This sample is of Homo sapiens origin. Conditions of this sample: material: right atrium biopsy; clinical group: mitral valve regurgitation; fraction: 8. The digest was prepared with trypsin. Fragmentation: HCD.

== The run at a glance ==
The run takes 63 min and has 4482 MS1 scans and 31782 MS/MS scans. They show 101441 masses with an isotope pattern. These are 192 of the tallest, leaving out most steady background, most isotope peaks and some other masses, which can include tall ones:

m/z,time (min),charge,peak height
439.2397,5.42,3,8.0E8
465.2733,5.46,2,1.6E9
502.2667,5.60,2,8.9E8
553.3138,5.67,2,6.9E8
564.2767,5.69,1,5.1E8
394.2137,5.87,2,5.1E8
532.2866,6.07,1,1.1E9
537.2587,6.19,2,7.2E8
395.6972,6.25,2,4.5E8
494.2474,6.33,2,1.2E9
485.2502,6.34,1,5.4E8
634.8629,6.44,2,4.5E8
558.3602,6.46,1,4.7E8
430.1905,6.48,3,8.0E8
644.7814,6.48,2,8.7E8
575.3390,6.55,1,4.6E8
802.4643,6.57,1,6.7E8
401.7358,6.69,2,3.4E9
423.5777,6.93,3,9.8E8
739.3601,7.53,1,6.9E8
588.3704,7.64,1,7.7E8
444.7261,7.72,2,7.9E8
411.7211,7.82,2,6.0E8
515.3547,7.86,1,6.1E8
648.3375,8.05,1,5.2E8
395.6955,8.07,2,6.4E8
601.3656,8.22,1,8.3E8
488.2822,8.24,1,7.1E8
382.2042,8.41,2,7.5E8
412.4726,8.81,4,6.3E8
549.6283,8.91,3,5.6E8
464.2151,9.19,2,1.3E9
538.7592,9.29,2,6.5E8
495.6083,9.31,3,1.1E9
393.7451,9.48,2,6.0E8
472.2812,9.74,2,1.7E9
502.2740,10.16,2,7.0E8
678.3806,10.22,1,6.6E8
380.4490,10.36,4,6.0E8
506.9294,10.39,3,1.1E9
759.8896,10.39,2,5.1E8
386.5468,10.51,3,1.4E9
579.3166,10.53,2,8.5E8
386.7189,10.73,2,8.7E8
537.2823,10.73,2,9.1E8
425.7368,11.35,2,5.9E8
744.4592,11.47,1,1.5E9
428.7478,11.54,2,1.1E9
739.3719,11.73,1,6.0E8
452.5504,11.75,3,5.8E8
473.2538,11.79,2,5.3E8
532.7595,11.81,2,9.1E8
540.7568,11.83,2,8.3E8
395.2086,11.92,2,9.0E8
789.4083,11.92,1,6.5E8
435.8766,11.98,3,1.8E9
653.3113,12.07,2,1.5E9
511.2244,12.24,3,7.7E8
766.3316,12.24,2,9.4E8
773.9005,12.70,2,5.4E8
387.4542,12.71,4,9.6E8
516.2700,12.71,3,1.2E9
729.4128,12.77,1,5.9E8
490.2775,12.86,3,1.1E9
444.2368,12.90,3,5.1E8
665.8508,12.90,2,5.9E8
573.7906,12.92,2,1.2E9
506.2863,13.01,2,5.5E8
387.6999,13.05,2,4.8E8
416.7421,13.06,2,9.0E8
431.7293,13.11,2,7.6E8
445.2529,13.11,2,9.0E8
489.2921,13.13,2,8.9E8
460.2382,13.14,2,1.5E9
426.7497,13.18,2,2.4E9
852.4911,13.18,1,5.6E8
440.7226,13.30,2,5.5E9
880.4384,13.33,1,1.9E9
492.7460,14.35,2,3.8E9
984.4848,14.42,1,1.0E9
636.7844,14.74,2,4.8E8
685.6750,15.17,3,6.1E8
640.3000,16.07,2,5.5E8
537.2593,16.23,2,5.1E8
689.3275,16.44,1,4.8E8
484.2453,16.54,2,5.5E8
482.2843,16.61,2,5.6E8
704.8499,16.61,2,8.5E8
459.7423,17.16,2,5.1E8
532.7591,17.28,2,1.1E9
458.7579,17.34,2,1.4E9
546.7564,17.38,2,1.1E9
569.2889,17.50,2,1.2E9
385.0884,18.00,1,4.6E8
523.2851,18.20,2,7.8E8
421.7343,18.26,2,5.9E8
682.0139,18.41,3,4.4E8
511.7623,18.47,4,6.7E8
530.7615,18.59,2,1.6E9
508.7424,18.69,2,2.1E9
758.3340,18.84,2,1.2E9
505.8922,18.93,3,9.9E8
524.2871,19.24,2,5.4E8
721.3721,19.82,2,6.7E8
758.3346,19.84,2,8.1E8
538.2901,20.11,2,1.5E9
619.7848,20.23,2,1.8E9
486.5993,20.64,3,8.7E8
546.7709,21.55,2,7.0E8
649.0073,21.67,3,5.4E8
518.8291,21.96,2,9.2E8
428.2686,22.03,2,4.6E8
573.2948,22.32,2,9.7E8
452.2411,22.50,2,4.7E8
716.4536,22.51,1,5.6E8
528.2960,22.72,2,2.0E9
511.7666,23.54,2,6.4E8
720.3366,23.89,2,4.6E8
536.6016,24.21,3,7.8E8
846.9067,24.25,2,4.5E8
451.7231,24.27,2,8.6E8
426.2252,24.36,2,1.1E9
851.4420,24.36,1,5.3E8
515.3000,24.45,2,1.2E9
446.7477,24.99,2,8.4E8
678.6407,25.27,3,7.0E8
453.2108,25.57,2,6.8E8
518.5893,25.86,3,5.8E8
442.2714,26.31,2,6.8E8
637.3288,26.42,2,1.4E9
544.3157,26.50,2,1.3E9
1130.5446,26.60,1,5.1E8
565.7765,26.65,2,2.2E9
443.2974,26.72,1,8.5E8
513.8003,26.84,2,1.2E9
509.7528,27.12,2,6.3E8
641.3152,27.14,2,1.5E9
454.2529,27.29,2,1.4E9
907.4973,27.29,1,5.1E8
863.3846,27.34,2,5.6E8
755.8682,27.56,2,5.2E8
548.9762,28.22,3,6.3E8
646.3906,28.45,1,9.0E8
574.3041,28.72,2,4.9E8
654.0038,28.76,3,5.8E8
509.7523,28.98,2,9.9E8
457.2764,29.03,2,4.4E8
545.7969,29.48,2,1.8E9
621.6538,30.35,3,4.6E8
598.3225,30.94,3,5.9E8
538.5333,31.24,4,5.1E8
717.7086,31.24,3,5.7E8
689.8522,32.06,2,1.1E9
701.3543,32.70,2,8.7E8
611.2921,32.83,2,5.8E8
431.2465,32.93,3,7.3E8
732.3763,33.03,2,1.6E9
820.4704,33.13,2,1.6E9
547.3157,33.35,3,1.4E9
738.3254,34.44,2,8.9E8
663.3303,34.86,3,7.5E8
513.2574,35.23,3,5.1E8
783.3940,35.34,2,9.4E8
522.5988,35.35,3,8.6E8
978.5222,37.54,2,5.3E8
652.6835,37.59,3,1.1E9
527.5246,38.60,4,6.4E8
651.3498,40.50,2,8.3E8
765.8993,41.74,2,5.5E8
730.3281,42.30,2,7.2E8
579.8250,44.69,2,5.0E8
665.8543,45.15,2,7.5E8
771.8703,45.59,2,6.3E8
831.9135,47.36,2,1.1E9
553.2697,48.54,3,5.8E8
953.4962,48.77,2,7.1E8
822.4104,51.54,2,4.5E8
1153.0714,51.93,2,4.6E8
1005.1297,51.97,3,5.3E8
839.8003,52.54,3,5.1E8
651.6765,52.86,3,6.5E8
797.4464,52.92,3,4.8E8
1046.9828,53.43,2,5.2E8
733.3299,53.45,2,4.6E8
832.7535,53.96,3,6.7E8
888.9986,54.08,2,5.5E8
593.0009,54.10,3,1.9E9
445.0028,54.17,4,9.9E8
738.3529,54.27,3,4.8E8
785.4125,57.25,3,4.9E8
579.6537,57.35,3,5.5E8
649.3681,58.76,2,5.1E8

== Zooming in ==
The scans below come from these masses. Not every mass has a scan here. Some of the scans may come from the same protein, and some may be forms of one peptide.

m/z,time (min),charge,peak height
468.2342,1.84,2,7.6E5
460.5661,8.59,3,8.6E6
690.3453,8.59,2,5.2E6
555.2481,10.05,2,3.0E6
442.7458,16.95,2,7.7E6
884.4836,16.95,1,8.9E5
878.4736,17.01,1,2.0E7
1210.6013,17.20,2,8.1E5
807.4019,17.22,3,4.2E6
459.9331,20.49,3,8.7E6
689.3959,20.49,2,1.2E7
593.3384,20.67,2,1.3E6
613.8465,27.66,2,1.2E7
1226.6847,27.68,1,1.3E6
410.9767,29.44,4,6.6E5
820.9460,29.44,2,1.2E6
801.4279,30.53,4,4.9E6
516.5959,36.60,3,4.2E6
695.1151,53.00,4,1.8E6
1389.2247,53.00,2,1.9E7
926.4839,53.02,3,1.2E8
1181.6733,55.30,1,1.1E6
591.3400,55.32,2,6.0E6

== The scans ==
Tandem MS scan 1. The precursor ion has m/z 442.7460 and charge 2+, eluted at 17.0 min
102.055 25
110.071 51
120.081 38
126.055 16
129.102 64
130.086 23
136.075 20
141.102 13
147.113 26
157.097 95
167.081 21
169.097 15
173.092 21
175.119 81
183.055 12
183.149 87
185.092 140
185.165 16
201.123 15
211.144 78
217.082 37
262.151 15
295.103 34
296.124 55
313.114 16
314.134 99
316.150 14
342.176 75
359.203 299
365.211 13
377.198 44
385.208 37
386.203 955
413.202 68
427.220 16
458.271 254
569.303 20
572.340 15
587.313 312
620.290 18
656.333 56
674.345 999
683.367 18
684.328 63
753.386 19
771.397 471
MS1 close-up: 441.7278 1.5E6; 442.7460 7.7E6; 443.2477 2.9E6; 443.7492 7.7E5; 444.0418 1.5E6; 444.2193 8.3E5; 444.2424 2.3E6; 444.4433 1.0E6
Peptide call: IPSEVPSR [0.99]
Protein: Proline-rich basic protein 1 (PROB1, E7EW31)
Fragment ions: 102.055 = imm. E, 157.097 = int PS-CO, 167.081 = int PS-H2O, 175.119 = y1, 183.149 = a2, 185.092 = int PS, 211.144 = b2, 217.082 = int SE, 262.151 = y2, 296.124 = int PSE-H2O, 314.134 = int PSE, 316.150 = int SEV, 342.176 = y3-NH3, 359.203 = y3, 377.198 = y7-H2O++, 386.203 = y7++, 413.202 = int PSEV, 427.220 = b4, 458.271 = y4, 569.303 = y5-H2O, 587.313 = y5, 656.333 = y6-H2O, 674.345 = y6, 753.386 = y7-H2O, 771.397 = y7

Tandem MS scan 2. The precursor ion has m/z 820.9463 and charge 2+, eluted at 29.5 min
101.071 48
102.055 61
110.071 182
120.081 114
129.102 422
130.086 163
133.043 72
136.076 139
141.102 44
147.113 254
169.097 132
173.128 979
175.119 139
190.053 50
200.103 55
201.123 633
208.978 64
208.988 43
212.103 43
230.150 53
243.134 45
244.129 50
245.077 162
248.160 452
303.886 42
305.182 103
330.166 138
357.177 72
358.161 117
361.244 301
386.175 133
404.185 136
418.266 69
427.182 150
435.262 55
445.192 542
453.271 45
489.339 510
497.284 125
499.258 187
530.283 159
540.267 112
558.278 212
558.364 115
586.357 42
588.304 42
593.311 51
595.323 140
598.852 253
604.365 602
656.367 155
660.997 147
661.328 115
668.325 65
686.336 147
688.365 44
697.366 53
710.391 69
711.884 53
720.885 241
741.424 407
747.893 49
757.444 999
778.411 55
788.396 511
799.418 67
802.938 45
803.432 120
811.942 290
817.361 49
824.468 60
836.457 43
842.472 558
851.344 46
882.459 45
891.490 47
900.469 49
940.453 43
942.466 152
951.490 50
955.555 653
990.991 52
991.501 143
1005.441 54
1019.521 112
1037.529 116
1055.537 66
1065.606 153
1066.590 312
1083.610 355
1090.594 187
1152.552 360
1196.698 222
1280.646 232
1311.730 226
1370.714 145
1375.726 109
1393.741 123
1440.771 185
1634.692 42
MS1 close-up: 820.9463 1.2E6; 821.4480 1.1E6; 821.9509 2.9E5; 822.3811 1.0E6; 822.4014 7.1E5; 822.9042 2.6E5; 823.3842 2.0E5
Peptide call: SLEDLQLTHN[+0.9840]KITK [0.99]
Protein: Lumican (LUM, P51884)
Fragment ions: 101.071 = imm. Q, 102.055 = imm. E, 110.071 = imm. H, 129.102 = y1-H2O, 130.086 = y1-NH3, 147.113 = y1, 173.128 = a2, 201.123 = b2, 230.150 = y2-H2O, 243.134 = int LE, 244.129 = int N[+0.9840]K, 245.077 = int ED, 248.160 = y2, 330.166 = b3, 357.177 = int DLQ, 358.161 = int LED, 361.244 = y3, 427.182 = b4-H2O, 445.192 = b4, 489.339 = y4, 530.283 = a5, 540.267 = b5-H2O, 558.278 = b5, 586.357 = y5-H2O, 598.852 = y10++, 604.365 = y5, 656.367 = y11++, 668.325 = b6-H2O, 686.336 = b6, 688.365 = b12-H2O++, 697.366 = b12++, 711.884 = y12-H2O++, 720.885 = y12++, 741.424 = y6, 747.893 = b13++, 799.418 = b7, 811.942 = p-H2O++, 824.468 = y7-H2O, 842.472 = y7, 882.459 = b8-H2O, 900.469 = b8, 955.555 = y8, 1019.521 = b9-H2O, 1037.529 = b9, 1065.606 = y9-H2O, 1066.590 = y9-NH3, 1083.610 = y9, 1152.552 = b10, 1196.698 = y10, 1280.646 = b11, 1311.730 = y11, 1375.726 = b12-H2O, 1393.741 = b12, 1440.771 = y12

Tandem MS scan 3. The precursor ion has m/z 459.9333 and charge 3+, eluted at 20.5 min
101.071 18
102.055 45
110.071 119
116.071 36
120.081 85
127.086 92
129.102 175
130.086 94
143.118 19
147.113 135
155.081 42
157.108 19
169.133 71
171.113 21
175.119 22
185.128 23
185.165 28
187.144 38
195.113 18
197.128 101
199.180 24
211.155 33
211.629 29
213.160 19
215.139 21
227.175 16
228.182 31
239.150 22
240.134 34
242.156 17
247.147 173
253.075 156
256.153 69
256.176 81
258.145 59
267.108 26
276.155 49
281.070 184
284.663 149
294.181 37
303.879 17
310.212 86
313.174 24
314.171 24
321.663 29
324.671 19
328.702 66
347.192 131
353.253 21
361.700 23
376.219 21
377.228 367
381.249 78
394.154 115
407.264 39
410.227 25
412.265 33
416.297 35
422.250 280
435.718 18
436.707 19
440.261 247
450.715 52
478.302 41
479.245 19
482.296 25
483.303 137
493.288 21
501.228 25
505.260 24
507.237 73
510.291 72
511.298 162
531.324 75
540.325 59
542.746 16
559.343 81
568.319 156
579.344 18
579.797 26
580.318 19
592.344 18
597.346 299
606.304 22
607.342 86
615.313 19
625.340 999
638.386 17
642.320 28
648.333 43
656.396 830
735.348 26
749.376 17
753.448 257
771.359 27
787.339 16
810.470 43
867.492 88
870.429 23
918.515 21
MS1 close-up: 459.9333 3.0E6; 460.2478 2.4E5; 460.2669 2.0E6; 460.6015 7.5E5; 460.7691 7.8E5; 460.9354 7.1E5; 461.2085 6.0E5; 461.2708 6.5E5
Peptide call: RVPSAGGPPVLAEK [0.99]
Protein: Striated muscle preferentially expressed protein kinase (SPEG, Q15772)
Fragment ions: 102.055 = imm. E, 120.081 = b2-NH3++, 127.086 = int GP-CO, 129.102 = y1-H2O, 130.086 = y1-NH3, 147.113 = y1, 155.081 = int GP, 169.133 = int VP-CO, 185.128 = int LA, 185.165 = int VL-CO, 195.113 = int PP, 197.128 = int VP, 211.629 = b4-H2O++, 213.160 = int VL, 228.182 = a2, 239.150 = b2-NH3, 247.147 = b5-H2O++, 256.153 = b5++, 256.176 = b2, 258.145 = y2-H2O, 276.155 = y2, 284.663 = b6++, 294.181 = int PPV, 310.212 = int PVL, 313.174 = b7++, 314.171 = int LAE, 328.702 = y6++, 347.192 = y3, 361.700 = b8++, 377.228 = y7++, 381.249 = int PVLA, 407.264 = int PPVL, 410.227 = b9++, 412.265 = a4, 422.250 = b4-H2O, 440.261 = b4, 478.302 = int PPVLA, 483.303 = a5, 493.288 = b5-H2O, 510.291 = int PVLAE, 511.298 = b5, 540.325 = a6, 559.343 = y5, 568.319 = b6, 597.346 = a7, 607.342 = int PPVLAE, 625.340 = b7, 638.386 = y6-H2O, 656.396 = y6, 753.448 = y7, 810.470 = y8, 867.492 = y9, 918.515 = b10

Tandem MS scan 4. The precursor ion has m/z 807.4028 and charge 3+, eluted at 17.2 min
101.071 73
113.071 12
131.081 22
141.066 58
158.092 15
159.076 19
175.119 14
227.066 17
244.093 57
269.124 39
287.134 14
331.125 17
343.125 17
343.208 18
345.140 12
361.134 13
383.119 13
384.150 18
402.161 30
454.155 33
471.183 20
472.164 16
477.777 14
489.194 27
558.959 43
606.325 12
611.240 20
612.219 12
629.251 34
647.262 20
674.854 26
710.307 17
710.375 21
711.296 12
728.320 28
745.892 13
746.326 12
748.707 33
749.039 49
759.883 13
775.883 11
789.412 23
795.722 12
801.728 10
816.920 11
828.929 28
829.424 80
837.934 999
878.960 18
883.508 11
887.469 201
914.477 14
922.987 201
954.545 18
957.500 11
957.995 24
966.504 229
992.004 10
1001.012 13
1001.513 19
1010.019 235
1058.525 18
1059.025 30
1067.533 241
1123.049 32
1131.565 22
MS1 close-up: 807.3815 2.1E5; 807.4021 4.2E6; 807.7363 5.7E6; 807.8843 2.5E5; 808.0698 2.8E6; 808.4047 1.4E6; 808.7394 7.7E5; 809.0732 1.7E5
Peptide call: GTQDSSAVPSAAHQEAPVTSRPAR [0.99]
Protein: Striated muscle preferentially expressed protein kinase (SPEG, Q15772)
Fragment ions: 101.071 = imm. Q, 131.081 = a2, 141.066 = b2-H2O, 158.092 = y1-NH3, 159.076 = b2, 175.119 = y1, 244.093 = int QD, 269.124 = b3-H2O, 287.134 = b3, 331.125 = int QDS, 343.208 = y3, 345.140 = int TQD, 361.134 = int DSSA, 384.150 = b4-H2O, 402.161 = b4, 471.183 = b5-H2O, 472.164 = b5-NH3, 477.777 = y9++, 489.194 = b5, 606.325 = y11++, 629.251 = b7-H2O, 647.262 = b7, 674.854 = y12++, 710.375 = y13++, 728.320 = b8-H2O, 745.892 = y14++, 746.326 = b8, 789.412 = y15++, 801.728 = p-NH3+++, 828.929 = y16-H2O++, 829.424 = y16-NH3++, 837.934 = y16++, 878.960 = y17-NH3++, 883.508 = y8, 887.469 = y17++, 914.477 = y18-NH3++, 922.987 = y18++, 954.545 = y9, 957.500 = y19-H2O++, 957.995 = y19-NH3++, 966.504 = y19++, 1001.012 = y20-H2O++, 1001.513 = y20-NH3++, 1010.019 = y20++, 1058.525 = y21-H2O++, 1059.025 = y21-NH3++, 1067.533 = y21++, 1123.049 = y22-NH3++, 1131.565 = y22++

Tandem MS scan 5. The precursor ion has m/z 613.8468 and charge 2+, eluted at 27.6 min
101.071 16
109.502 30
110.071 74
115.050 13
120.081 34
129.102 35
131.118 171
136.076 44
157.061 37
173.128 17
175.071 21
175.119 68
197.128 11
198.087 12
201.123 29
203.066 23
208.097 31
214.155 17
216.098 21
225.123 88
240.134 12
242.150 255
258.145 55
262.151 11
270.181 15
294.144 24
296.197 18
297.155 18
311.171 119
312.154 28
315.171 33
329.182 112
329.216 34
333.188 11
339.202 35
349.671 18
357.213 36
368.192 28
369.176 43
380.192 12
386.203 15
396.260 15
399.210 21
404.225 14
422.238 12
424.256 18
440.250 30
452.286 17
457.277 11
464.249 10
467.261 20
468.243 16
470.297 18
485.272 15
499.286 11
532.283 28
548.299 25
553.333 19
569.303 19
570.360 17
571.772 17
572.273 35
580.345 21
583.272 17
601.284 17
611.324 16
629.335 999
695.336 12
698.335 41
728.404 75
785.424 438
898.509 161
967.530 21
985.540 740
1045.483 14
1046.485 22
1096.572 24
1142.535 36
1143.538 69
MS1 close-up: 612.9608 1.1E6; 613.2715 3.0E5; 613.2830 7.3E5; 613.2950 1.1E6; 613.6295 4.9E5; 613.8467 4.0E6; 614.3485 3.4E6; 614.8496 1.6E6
Peptide call: LQSLGVPGAAASR [0.99]
Protein: Magnesium-dependent phosphatase 1 (MDP1, Q86V88)
Fragment ions: 101.071 = imm. Q, 173.128 = int SL-CO, 175.119 = y1, 197.128 = int VP, 198.087 = int QS-H2O, 201.123 = int SL, 214.155 = a2, 216.098 = int QS, 225.123 = b2-NH3, 240.134 = int SLG-H2O, 242.150 = b2, 258.145 = int SLG, 262.151 = y2, 270.181 = int LGV, 297.155 = int PGAA, 311.171 = b3-H2O, 312.154 = b3-NH3, 315.171 = y7++, 329.182 = b3, 333.188 = y3, 357.213 = int SLGV, 368.192 = int PGAAA, 386.203 = int QSLG, 404.225 = y4, 424.256 = b4-H2O, 499.286 = b5, 532.283 = y6, 548.299 = y12-H2O++, 580.345 = b6-H2O, 611.324 = y7-H2O, 629.335 = y7, 728.404 = y8, 785.424 = y9, 898.509 = y10, 967.530 = y11-H2O, 985.540 = y11, 1096.572 = y12-NH3

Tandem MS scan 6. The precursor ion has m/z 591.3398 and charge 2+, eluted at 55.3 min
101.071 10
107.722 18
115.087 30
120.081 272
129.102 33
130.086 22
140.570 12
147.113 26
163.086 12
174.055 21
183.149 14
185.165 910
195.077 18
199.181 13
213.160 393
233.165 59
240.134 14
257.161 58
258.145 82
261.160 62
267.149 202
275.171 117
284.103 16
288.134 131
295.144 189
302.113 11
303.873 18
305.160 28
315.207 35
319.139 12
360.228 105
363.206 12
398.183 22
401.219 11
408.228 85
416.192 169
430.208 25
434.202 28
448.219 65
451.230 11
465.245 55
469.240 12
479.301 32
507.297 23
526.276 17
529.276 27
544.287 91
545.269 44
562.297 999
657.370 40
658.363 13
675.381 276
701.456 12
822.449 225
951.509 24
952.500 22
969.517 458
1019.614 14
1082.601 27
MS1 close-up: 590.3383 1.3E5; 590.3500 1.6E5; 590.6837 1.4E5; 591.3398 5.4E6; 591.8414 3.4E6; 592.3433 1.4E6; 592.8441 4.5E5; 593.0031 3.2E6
Peptide call: VIFFLPW[+3.9949]QK [0.90]
Protein: Glycerol-3-phosphate dehydrogenase, mitochondrial (GPD2, P43304)
Fragment ions: 101.071 = imm. Q, 120.081 = imm. F, 129.102 = y1-H2O, 130.086 = y1-NH3, 147.113 = y1, 185.165 = a2, 213.160 = b2, 233.165 = int IF-CO, 257.161 = y2-H2O, 258.145 = y2-NH3, 261.160 = int IF, 267.149 = int FF-CO, 275.171 = y2, 288.134 = int PW[+3.9949], 295.144 = int FF, 319.139 = int W[+3.9949]Q, 360.228 = b3, 401.219 = int LPW[+3.9949], 408.228 = int IFF, 416.192 = int PW[+3.9949]Q, 448.219 = y3-NH3, 465.245 = y3, 479.301 = a4, 507.297 = b4, 529.276 = int LPW[+3.9949]Q, 544.287 = y4-H2O, 545.269 = y4-NH3, 562.297 = y4, 675.381 = y5, 822.449 = y6, 952.500 = y7-NH3, 969.517 = y7, 1082.601 = y8

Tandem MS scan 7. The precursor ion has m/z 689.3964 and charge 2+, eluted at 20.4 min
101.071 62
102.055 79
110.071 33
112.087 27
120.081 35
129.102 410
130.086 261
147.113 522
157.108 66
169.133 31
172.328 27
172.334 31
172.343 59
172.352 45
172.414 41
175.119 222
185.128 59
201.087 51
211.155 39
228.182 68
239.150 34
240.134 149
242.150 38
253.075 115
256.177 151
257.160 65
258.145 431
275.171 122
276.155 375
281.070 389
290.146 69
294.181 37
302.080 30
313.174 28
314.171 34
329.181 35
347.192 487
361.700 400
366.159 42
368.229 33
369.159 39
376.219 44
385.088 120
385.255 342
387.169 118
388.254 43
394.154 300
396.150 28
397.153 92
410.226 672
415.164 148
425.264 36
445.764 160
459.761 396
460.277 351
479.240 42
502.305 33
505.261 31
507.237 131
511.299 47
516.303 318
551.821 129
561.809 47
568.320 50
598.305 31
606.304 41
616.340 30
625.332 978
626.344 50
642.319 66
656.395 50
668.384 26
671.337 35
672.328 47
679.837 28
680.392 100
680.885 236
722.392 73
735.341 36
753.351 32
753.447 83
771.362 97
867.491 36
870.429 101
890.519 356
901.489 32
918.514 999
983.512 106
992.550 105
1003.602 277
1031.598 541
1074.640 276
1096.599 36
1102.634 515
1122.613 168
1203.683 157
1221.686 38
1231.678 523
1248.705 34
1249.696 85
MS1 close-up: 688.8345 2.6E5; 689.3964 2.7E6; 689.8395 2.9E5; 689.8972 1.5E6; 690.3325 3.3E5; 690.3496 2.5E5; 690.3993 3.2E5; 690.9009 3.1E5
The same neutral mass as scan 3, at another charge and at about the same time. Recurring here: that scan's b9++, b10, y1, y2, y3, y6, y7 and y9.
Peptide call: RVPSAGGPPVLAEK [0.99]
Protein: Striated muscle preferentially expressed protein kinase (SPEG, Q15772)
Fragment ions: 102.055 = imm. E, 112.087 = imm. R-NH3, 129.102 = y1-H2O, 130.086 = y1-NH3, 147.113 = y1, 185.128 = int LA, 201.087 = int AE, 228.182 = a2, 239.150 = b2-NH3, 256.177 = b2, 258.145 = y2-H2O, 276.155 = y2, 294.181 = int PPV, 313.174 = b7++, 314.171 = int LAE, 329.181 = y3-H2O, 347.192 = y3, 361.700 = b8++, 410.226 = b9++, 459.761 = b10++, 460.277 = y4, 511.299 = b5, 516.303 = b11++, 551.821 = b12++, 561.809 = y12++, 568.320 = b6, 616.340 = b13++, 656.395 = y6, 680.392 = p-H2O++, 680.885 = p-NH3++, 722.392 = b8, 753.447 = y7, 867.491 = y9, 890.519 = a10, 901.489 = b10-NH3, 918.514 = b10, 1003.602 = a11, 1031.598 = b11, 1074.640 = a12, 1102.634 = b12, 1122.613 = y12, 1203.683 = a13, 1221.686 = y13, 1231.678 = b13

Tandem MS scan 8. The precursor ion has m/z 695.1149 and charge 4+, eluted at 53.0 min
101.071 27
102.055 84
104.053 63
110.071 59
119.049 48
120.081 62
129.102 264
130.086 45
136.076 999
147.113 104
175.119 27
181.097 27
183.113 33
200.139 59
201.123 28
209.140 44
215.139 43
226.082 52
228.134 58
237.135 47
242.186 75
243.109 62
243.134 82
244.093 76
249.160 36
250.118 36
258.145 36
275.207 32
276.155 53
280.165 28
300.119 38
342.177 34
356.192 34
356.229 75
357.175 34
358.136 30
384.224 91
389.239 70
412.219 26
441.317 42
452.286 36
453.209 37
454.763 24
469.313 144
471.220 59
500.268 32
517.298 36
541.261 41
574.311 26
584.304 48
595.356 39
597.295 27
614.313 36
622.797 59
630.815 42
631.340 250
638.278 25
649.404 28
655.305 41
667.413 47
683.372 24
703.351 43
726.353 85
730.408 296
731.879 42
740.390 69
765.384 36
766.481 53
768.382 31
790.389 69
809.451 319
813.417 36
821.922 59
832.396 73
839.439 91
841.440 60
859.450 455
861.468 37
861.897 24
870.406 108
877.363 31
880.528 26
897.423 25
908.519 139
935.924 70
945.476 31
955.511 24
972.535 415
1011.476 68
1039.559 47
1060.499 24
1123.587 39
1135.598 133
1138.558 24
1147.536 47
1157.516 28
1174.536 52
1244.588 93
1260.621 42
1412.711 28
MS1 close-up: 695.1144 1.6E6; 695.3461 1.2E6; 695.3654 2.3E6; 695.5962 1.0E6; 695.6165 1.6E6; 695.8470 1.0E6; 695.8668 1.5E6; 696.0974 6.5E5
Peptide call: LKNIPTVNENLENYYLEVNQLEK [0.99]
Protein: Lumican (LUM, P51884)
Fragment ions: 101.071 = imm. Q, 102.055 = imm. E, 129.102 = y1-H2O, 130.086 = y1-NH3, 136.076 = imm. Y, 147.113 = y1, 183.113 = int TV-H2O, 200.139 = int NI-CO, 201.123 = int TV, 215.139 = int LE-CO, 226.082 = int NE-H2O, 228.134 = int NI, 242.186 = b2, 243.109 = int NQ, 243.134 = int LE, 244.093 = int NE, 258.145 = y2-H2O, 276.155 = y2, 342.177 = int VNQ, 356.192 = int NQL, 356.229 = b3, 357.175 = int ENL, 358.136 = int NEN, 389.239 = y3, 412.219 = int PTVN, 441.317 = a4, 452.286 = b4-NH3, 469.313 = b4, 471.220 = int NENL, 500.268 = y4-NH3, 517.298 = y4, 541.261 = int PTVNE, 614.313 = y5-NH3, 631.340 = y5, 649.404 = b6-H2O, 655.305 = int PTVNEN, 667.413 = b6, 683.372 = b12++, 730.408 = y6, 731.879 = b13-NH3++, 740.390 = b13++, 766.481 = b7, 813.417 = b14-NH3++, 821.922 = b14++, 841.440 = y7-H2O, 859.450 = y7, 880.528 = b8, 955.511 = y8-NH3, 972.535 = y8, 1135.598 = y9, 1412.711 = y11
Probable co-eluting peptide: LVRPEVDVMC[+57.0215]TAFHDNEETFLKK (4+), giving 275.207 = y2, 595.356 = b5, 809.451 = b7, 908.519 = b8, 1039.559 = b9, 1260.621 = y10

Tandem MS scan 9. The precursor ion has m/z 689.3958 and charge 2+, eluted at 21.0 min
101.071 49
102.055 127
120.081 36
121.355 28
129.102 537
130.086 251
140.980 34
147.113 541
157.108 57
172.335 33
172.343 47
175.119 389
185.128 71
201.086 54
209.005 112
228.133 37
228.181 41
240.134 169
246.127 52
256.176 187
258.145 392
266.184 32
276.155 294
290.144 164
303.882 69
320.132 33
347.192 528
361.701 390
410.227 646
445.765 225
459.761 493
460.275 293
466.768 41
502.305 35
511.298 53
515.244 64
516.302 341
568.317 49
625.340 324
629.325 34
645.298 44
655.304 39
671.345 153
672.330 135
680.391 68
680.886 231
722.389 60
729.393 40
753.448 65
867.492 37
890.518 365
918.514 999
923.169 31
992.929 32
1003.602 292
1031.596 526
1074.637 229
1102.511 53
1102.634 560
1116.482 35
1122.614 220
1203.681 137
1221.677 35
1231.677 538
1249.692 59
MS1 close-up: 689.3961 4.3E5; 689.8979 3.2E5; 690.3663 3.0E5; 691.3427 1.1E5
The same neutral mass as scan 3, at another charge and at about the same time. Shared peaks include that scan's b8++, b9++, b10, y1, y2, y3, y7 and y9.
Peptide call: RVPSAGGPPVLAEK [0.99]
Protein: Striated muscle preferentially expressed protein kinase (SPEG, Q15772)
Fragment ions: 102.055 = imm. E, 129.102 = y1-H2O, 130.086 = y1-NH3, 147.113 = y1, 185.128 = int LA, 201.086 = int AE, 228.181 = a2, 256.176 = b2, 258.145 = y2-H2O, 276.155 = y2, 347.192 = y3, 361.701 = b8++, 410.227 = b9++, 459.761 = b10++, 460.275 = y4, 511.298 = b5, 516.302 = b11++, 568.317 = b6, 625.340 = b7, 680.391 = p-H2O++, 680.886 = p-NH3++, 722.389 = b8, 753.448 = y7, 867.492 = y9, 890.518 = a10, 918.514 = b10, 1003.602 = a11, 1031.596 = b11, 1074.637 = a12, 1102.634 = b12, 1122.614 = y12, 1203.681 = y13-H2O, 1221.677 = y13, 1231.677 = b13

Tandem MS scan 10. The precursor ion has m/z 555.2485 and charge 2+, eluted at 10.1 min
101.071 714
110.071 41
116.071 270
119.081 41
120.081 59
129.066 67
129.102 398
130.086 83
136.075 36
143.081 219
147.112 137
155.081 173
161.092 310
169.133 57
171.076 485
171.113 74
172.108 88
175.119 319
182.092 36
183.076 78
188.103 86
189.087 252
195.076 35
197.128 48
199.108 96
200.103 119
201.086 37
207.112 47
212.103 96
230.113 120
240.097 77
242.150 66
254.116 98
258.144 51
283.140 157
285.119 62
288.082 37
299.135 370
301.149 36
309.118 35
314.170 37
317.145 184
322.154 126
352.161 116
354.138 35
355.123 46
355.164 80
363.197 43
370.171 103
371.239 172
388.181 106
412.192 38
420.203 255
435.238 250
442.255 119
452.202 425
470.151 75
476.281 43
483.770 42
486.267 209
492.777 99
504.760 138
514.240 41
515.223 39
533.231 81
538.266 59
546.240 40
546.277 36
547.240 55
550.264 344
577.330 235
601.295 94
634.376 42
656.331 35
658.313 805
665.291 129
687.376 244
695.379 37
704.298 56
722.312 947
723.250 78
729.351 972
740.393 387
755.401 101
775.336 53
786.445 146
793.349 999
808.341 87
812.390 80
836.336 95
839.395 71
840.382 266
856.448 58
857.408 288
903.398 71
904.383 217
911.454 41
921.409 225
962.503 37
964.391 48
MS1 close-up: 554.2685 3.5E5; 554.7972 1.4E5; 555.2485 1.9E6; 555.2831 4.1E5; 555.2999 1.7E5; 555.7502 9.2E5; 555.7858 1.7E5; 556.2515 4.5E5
Peptide call: STQAGDDLM[+15.9949]R [0.99]
Protein: Growth arrest-specific protein 7 (GAS7, O60861)
Fragment ions: 101.071 = imm. Q, 161.092 = a2, 171.076 = b2-H2O, 175.119 = y1, 189.087 = b2, 283.140 = int TQA-H2O, 288.082 = int GDD, 299.135 = b3-H2O, 301.149 = int TQA, 317.145 = b3, 322.154 = y2, 370.171 = b4-H2O, 371.239 = y3-CH4SO, 388.181 = b4, 435.238 = y3, 452.202 = y8-H2O++, 486.267 = y4-CH4SO, 546.240 = p-H2O++, 550.264 = y4, 601.295 = y5-CH4SO, 658.313 = y6-CH4SO, 665.291 = y5, 704.298 = y6-H2O, 722.312 = y6, 729.351 = y7-CH4SO, 775.336 = y7-H2O, 793.349 = y7, 857.408 = y8-CH4SO, 903.398 = y8-H2O, 904.383 = y8-NH3, 921.409 = y8

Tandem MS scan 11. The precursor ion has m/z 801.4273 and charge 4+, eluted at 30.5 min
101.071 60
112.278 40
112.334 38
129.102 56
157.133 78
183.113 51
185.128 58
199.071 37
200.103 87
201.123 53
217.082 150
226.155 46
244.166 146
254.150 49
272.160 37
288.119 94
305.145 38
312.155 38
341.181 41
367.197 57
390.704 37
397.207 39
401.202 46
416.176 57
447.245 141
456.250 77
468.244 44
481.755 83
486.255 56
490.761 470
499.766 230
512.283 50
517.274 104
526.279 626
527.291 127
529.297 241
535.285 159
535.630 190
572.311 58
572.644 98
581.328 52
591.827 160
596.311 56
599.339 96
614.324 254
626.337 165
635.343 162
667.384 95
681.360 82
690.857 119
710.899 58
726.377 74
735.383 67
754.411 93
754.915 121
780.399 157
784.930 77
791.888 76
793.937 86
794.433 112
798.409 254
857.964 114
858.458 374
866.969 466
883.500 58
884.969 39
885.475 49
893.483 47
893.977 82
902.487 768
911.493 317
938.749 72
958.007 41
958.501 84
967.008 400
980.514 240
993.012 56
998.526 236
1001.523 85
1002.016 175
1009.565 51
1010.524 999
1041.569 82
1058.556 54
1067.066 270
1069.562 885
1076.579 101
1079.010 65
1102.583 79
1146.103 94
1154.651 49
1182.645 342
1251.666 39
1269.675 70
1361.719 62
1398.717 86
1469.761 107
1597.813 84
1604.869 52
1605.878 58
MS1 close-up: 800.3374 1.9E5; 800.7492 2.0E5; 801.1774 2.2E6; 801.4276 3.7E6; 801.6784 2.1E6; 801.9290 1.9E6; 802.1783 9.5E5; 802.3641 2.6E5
Peptide call: RLQESPSLSALSEAQPSSPARPSAPKPSTPK with an M+1 precursor [0.99]
Protein: Striated muscle preferentially expressed protein kinase (SPEG, Q15772)
Fragment ions: 101.071 = imm. Q, 129.102 = y1-H2O, 157.133 = int AL-CO, 183.113 = int SL-H2O, 185.128 = int AL, 199.071 = int ES-H2O, 200.103 = int AQ, 201.123 = int SL, 217.082 = int ES, 226.155 = y2-H2O, 244.166 = y2, 254.150 = int LSA-H2O, 272.160 = int LSA, 288.119 = int SEA, 390.704 = b7-H2O++, 401.202 = int ALSE, 416.176 = int SEAQ, 447.245 = b8-H2O++, 456.250 = b8++, 490.761 = b9-H2O++, 499.766 = b9++, 526.279 = b10-H2O++, 527.291 = b4, 529.297 = y5, 535.285 = b10++, 535.630 = y16+++, 591.827 = b11++, 596.311 = b5-H2O, 614.324 = b5, 626.337 = b12-H2O++, 635.343 = b12++, 667.384 = y13++, 690.857 = b13-H2O++, 710.899 = y14++, 726.377 = b14-H2O++, 735.383 = b14++, 754.411 = y15++, 754.915 = y15++ isotope, 780.399 = b7-H2O, 793.937 = y16-H2O++, 794.433 = y16-NH3++, 798.409 = b7, 857.964 = y17-H2O++, 858.458 = y17-NH3++, 866.969 = y17++, 883.500 = a8, 893.483 = b8-H2O, 893.977 = y18-NH3++, 902.487 = y18++, 911.493 = b8, 958.007 = y19-H2O++, 958.501 = y19-NH3++, 967.008 = y19++, 980.514 = b9-H2O, 998.526 = b9, 1001.523 = y20-H2O++, 1002.016 = y20-NH3++, 1009.565 = y10, 1010.524 = y20++, 1041.569 = a10, 1058.556 = y21-NH3++, 1067.066 = y21++, 1069.562 = b10, 1102.583 = y22++, 1146.103 = y23++, 1154.651 = a11, 1182.645 = b11, 1251.666 = b12-H2O, 1269.675 = b12, 1398.717 = b13, 1469.761 = b14, 1597.813 = b15, 1604.869 = y16, 1605.878 = y16 isotope

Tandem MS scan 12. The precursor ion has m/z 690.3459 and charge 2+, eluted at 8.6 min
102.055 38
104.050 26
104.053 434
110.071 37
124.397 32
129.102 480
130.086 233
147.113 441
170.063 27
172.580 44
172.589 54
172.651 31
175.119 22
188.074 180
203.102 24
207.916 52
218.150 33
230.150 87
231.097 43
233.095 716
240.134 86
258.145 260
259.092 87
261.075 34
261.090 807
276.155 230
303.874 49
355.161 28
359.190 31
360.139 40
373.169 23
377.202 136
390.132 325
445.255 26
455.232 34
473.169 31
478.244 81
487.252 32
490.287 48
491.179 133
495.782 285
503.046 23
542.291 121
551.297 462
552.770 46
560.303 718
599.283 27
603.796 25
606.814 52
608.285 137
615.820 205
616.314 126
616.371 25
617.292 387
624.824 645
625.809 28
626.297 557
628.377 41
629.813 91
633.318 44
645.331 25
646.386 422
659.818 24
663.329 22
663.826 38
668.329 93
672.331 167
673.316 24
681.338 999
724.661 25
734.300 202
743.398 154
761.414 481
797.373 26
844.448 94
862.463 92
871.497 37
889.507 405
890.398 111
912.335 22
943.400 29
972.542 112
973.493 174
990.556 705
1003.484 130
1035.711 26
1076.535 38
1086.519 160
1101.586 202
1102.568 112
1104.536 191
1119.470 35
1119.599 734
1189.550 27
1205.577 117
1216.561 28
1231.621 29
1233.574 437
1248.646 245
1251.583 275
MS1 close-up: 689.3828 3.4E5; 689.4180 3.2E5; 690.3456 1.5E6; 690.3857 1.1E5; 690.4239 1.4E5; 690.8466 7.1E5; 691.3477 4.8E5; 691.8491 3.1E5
Peptide call: MEETKDRLTEK [0.99]
Protein: Protein FAM210A (FAM210A, Q96ND0)
Fragment ions: 102.055 = imm. E, 104.053 = imm. M, 129.102 = y1-H2O, 130.086 = y1-NH3, 147.113 = y1, 203.102 = int ET-CO, 230.150 = int TK, 231.097 = int ET, 233.095 = a2, 258.145 = y2-H2O, 259.092 = int EE, 261.090 = b2, 276.155 = y2, 359.190 = y3-H2O, 360.139 = int EET, 377.202 = y3, 390.132 = b3, 445.255 = y7++, 473.169 = b4-H2O, 490.287 = y4, 491.179 = b4, 495.782 = y8++, 551.297 = y9-H2O++, 552.770 = b9++, 560.303 = y9++, 608.285 = b10-H2O++, 615.820 = y10-H2O++, 616.314 = y10-NH3++, 617.292 = b10++, 624.824 = y10++, 628.377 = y5-H2O, 646.386 = y5, 681.338 = p-H2O++, 734.300 = b6, 743.398 = y6-H2O, 761.414 = y6, 871.497 = y7-H2O, 889.507 = y7, 890.398 = b7, 972.542 = y8-H2O, 990.556 = y8, 1003.484 = b8, 1076.535 = a9, 1086.519 = b9-H2O, 1101.586 = y9-H2O, 1102.568 = y9-NH3, 1104.536 = b9, 1119.599 = y9, 1205.577 = a10, 1231.621 = y10-NH3, 1233.574 = b10, 1248.646 = y10

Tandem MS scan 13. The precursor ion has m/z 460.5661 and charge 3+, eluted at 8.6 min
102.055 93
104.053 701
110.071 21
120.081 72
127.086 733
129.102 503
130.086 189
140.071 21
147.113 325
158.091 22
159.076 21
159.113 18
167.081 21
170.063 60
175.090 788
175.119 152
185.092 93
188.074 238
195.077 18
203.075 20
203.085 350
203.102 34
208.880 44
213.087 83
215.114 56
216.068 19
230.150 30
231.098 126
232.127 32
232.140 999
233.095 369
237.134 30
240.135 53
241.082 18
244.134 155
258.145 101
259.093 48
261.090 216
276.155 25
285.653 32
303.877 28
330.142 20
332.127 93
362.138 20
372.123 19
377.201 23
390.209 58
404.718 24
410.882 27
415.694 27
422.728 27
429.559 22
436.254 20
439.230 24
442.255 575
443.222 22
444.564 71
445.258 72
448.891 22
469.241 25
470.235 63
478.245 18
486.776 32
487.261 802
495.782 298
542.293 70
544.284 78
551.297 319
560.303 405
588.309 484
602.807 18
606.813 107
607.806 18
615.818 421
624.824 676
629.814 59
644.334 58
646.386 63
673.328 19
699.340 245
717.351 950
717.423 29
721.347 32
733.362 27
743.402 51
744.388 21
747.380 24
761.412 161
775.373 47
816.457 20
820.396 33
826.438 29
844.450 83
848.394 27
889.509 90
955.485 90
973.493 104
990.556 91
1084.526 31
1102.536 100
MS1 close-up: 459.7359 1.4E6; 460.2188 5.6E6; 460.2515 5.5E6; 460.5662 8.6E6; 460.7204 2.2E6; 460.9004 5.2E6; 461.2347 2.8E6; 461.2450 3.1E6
Same neutral mass as scan 12, at another charge and at about the same time. The peaks in common include scan 12's y5, y6, y7, y7++, y8, y8++, y9++ and y10++.
Peptide call: MEETKDRLTEK [0.99]
Protein: Protein FAM210A (FAM210A, Q96ND0)
Fragment ions: 102.055 = imm. E, 104.053 = imm. M, 129.102 = y1-H2O, 130.086 = y1-NH3, 147.113 = y1, 233.095 = a2, 237.134 = y4-NH3++, 258.145 = y2-H2O, 261.090 = b2, 276.155 = y2, 362.138 = a3, 372.123 = b3-H2O, 377.201 = y3, 436.254 = y7-H2O++, 445.258 = y7++, 486.776 = y8-H2O++, 495.782 = y8++, 551.297 = y9-H2O++, 560.303 = y9++, 615.818 = y10-H2O++, 624.824 = y10++, 646.386 = y5, 743.402 = y6-H2O, 744.388 = y6-NH3, 761.412 = y6, 889.509 = y7, 990.556 = y8

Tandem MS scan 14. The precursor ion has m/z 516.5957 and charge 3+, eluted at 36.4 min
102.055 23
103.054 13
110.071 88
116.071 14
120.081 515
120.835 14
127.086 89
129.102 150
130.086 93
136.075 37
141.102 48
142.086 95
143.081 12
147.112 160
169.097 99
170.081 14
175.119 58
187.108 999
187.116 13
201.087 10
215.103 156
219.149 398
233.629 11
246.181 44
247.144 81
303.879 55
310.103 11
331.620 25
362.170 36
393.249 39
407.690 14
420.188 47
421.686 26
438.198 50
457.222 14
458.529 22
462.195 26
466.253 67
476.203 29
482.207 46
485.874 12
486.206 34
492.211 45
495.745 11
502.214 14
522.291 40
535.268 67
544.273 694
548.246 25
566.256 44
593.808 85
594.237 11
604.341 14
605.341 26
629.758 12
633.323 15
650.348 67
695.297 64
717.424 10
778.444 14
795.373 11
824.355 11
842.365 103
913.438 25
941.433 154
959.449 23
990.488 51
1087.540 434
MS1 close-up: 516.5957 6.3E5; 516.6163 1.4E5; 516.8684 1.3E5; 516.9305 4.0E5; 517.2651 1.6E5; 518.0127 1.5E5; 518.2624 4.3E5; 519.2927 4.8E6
Peptide call: none found

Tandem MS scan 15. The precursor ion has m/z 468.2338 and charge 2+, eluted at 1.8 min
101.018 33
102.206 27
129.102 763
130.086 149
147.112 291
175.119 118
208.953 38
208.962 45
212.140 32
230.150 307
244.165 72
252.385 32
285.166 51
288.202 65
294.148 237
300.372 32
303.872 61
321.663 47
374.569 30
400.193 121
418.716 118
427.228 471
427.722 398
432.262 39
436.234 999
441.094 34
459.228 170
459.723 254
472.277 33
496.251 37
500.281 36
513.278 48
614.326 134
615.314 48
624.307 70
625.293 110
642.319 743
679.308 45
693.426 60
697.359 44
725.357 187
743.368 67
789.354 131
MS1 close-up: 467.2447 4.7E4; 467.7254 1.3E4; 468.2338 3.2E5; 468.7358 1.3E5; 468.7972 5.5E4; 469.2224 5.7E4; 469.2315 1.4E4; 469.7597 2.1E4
Peptide call: QRDLEM[+15.9949]K [0.99]
Protein: Growth arrest-specific protein 7 (GAS7, O60861)
Fragment ions: 129.102 = y1-H2O, 130.086 = y1-NH3, 147.112 = y1, 230.150 = y2-CH4SO, 285.166 = b2, 294.148 = y2, 321.663 = b5++, 400.193 = b3, 436.234 = p-CH4SO++, 459.228 = p-H2O++, 459.723 = p-NH3++, 472.277 = y4-CH4SO, 496.251 = b4-NH3, 513.278 = b4, 614.326 = a5, 624.307 = b5-H2O, 625.293 = b5-NH3, 642.319 = b5, 725.357 = b6-CH4SO, 789.354 = b6

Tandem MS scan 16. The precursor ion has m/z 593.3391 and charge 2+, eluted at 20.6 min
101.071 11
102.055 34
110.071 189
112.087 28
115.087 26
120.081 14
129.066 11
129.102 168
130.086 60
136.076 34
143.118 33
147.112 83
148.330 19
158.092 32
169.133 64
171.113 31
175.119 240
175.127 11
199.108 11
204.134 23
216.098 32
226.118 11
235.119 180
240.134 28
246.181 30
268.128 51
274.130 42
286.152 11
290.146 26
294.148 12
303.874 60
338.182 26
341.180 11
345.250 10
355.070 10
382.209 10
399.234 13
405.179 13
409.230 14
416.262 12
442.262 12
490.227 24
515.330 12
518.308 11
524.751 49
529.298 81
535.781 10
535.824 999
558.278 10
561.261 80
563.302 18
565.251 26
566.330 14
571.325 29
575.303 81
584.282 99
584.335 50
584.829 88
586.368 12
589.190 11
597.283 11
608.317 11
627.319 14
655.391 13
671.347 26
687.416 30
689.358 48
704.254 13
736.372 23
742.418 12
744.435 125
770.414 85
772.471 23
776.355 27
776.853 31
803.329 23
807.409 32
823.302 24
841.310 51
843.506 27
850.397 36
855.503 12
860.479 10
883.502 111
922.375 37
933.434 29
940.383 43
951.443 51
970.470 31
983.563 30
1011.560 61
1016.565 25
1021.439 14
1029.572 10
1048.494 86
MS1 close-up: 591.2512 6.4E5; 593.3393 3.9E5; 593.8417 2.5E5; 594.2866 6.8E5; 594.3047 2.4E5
Peptide call: DGLRGTAVLQR [0.99]
Protein: Plexin-B2 (PLXNB2, O15031)
Fragment ions: 101.071 = imm. Q, 112.087 = imm. R-NH3, 143.118 = int GL-CO, 158.092 = y1-NH3, 171.113 = int GL, 175.119 = y1, 268.128 = b3-H2O, 286.152 = y2-NH3, 399.234 = y3-NH3, 416.262 = y3, 515.330 = y4, 535.824 = y10++, 584.335 = p-H2O++, 584.829 = p-NH3++, 586.368 = y5, 671.347 = b7, 687.416 = y6, 742.418 = a8, 744.435 = y7, 770.414 = b8, 855.503 = a9, 883.502 = b9, 983.563 = a10, 1011.560 = b10

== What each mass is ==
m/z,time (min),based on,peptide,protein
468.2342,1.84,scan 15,QRDLEM[+15.9949]K,GAS7
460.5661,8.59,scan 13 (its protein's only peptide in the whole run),MEETKDRLTEK,FAM210A (rests on one peptide)
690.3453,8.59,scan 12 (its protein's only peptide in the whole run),MEETKDRLTEK,FAM210A (rests on one peptide)
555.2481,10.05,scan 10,STQAGDDLM[+15.9949]R,GAS7
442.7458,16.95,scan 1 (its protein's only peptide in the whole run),IPSEVPSR,PROB1 (rests on one peptide)
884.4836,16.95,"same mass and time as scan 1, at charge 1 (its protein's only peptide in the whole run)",IPSEVPSR,PROB1 (rests on one peptide)
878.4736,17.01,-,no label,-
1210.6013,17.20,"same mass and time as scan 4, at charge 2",GTQDSSAVPSAAHQEAPVTSRPAR,SPEG
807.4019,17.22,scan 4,GTQDSSAVPSAAHQEAPVTSRPAR,SPEG
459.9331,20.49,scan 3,RVPSAGGPPVLAEK,SPEG
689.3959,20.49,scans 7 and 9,RVPSAGGPPVLAEK,SPEG
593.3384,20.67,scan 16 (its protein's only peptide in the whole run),DGLRGTAVLQR,PLXNB2 (rests on one peptide)
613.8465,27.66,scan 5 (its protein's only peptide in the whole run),LQSLGVPGAAASR,MDP1 (rests on one peptide)
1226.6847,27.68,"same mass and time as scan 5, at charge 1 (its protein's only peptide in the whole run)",LQSLGVPGAAASR,MDP1 (rests on one peptide)
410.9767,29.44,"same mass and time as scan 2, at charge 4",SLEDLQLTHN[+0.9840]KITK,LUM
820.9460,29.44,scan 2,SLEDLQLTHN[+0.9840]KITK,LUM
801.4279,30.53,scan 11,RLQESPSLSALSEAQPSSPARPSAPKPSTPK with an M+1 precursor,SPEG
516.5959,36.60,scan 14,no label,-
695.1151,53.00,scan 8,LKNIPTVNENLENYYLEVNQLEK,LUM
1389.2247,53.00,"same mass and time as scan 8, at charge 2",LKNIPTVNENLENYYLEVNQLEK,LUM
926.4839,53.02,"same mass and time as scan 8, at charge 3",LKNIPTVNENLENYYLEVNQLEK,LUM
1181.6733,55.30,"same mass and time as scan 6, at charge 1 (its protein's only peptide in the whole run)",VIFFLPW[+3.9949]QK,GPD2 (rests on one peptide)
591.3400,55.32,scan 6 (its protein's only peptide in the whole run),VIFFLPW[+3.9949]QK,GPD2 (rests on one peptide)

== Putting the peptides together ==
- Scans 2 and 8: 2 peptides of Lumican (LUM, P51884). These scans cover residues 138-151 and 266-288 of its 338 residues.
- Scans 3, 4, 7, 9 and 11: 3 peptides of Striated muscle preferentially expressed protein kinase (SPEG, Q15772). These scans cover residues 2160-2190, 2293-2306 and 2770-2793 of its 3267 residues.
- Scans 10 and 15: 2 peptides of Growth arrest-specific protein 7 (GAS7, O60861). These scans cover residues 347-353 and 376-385 of its 476 residues.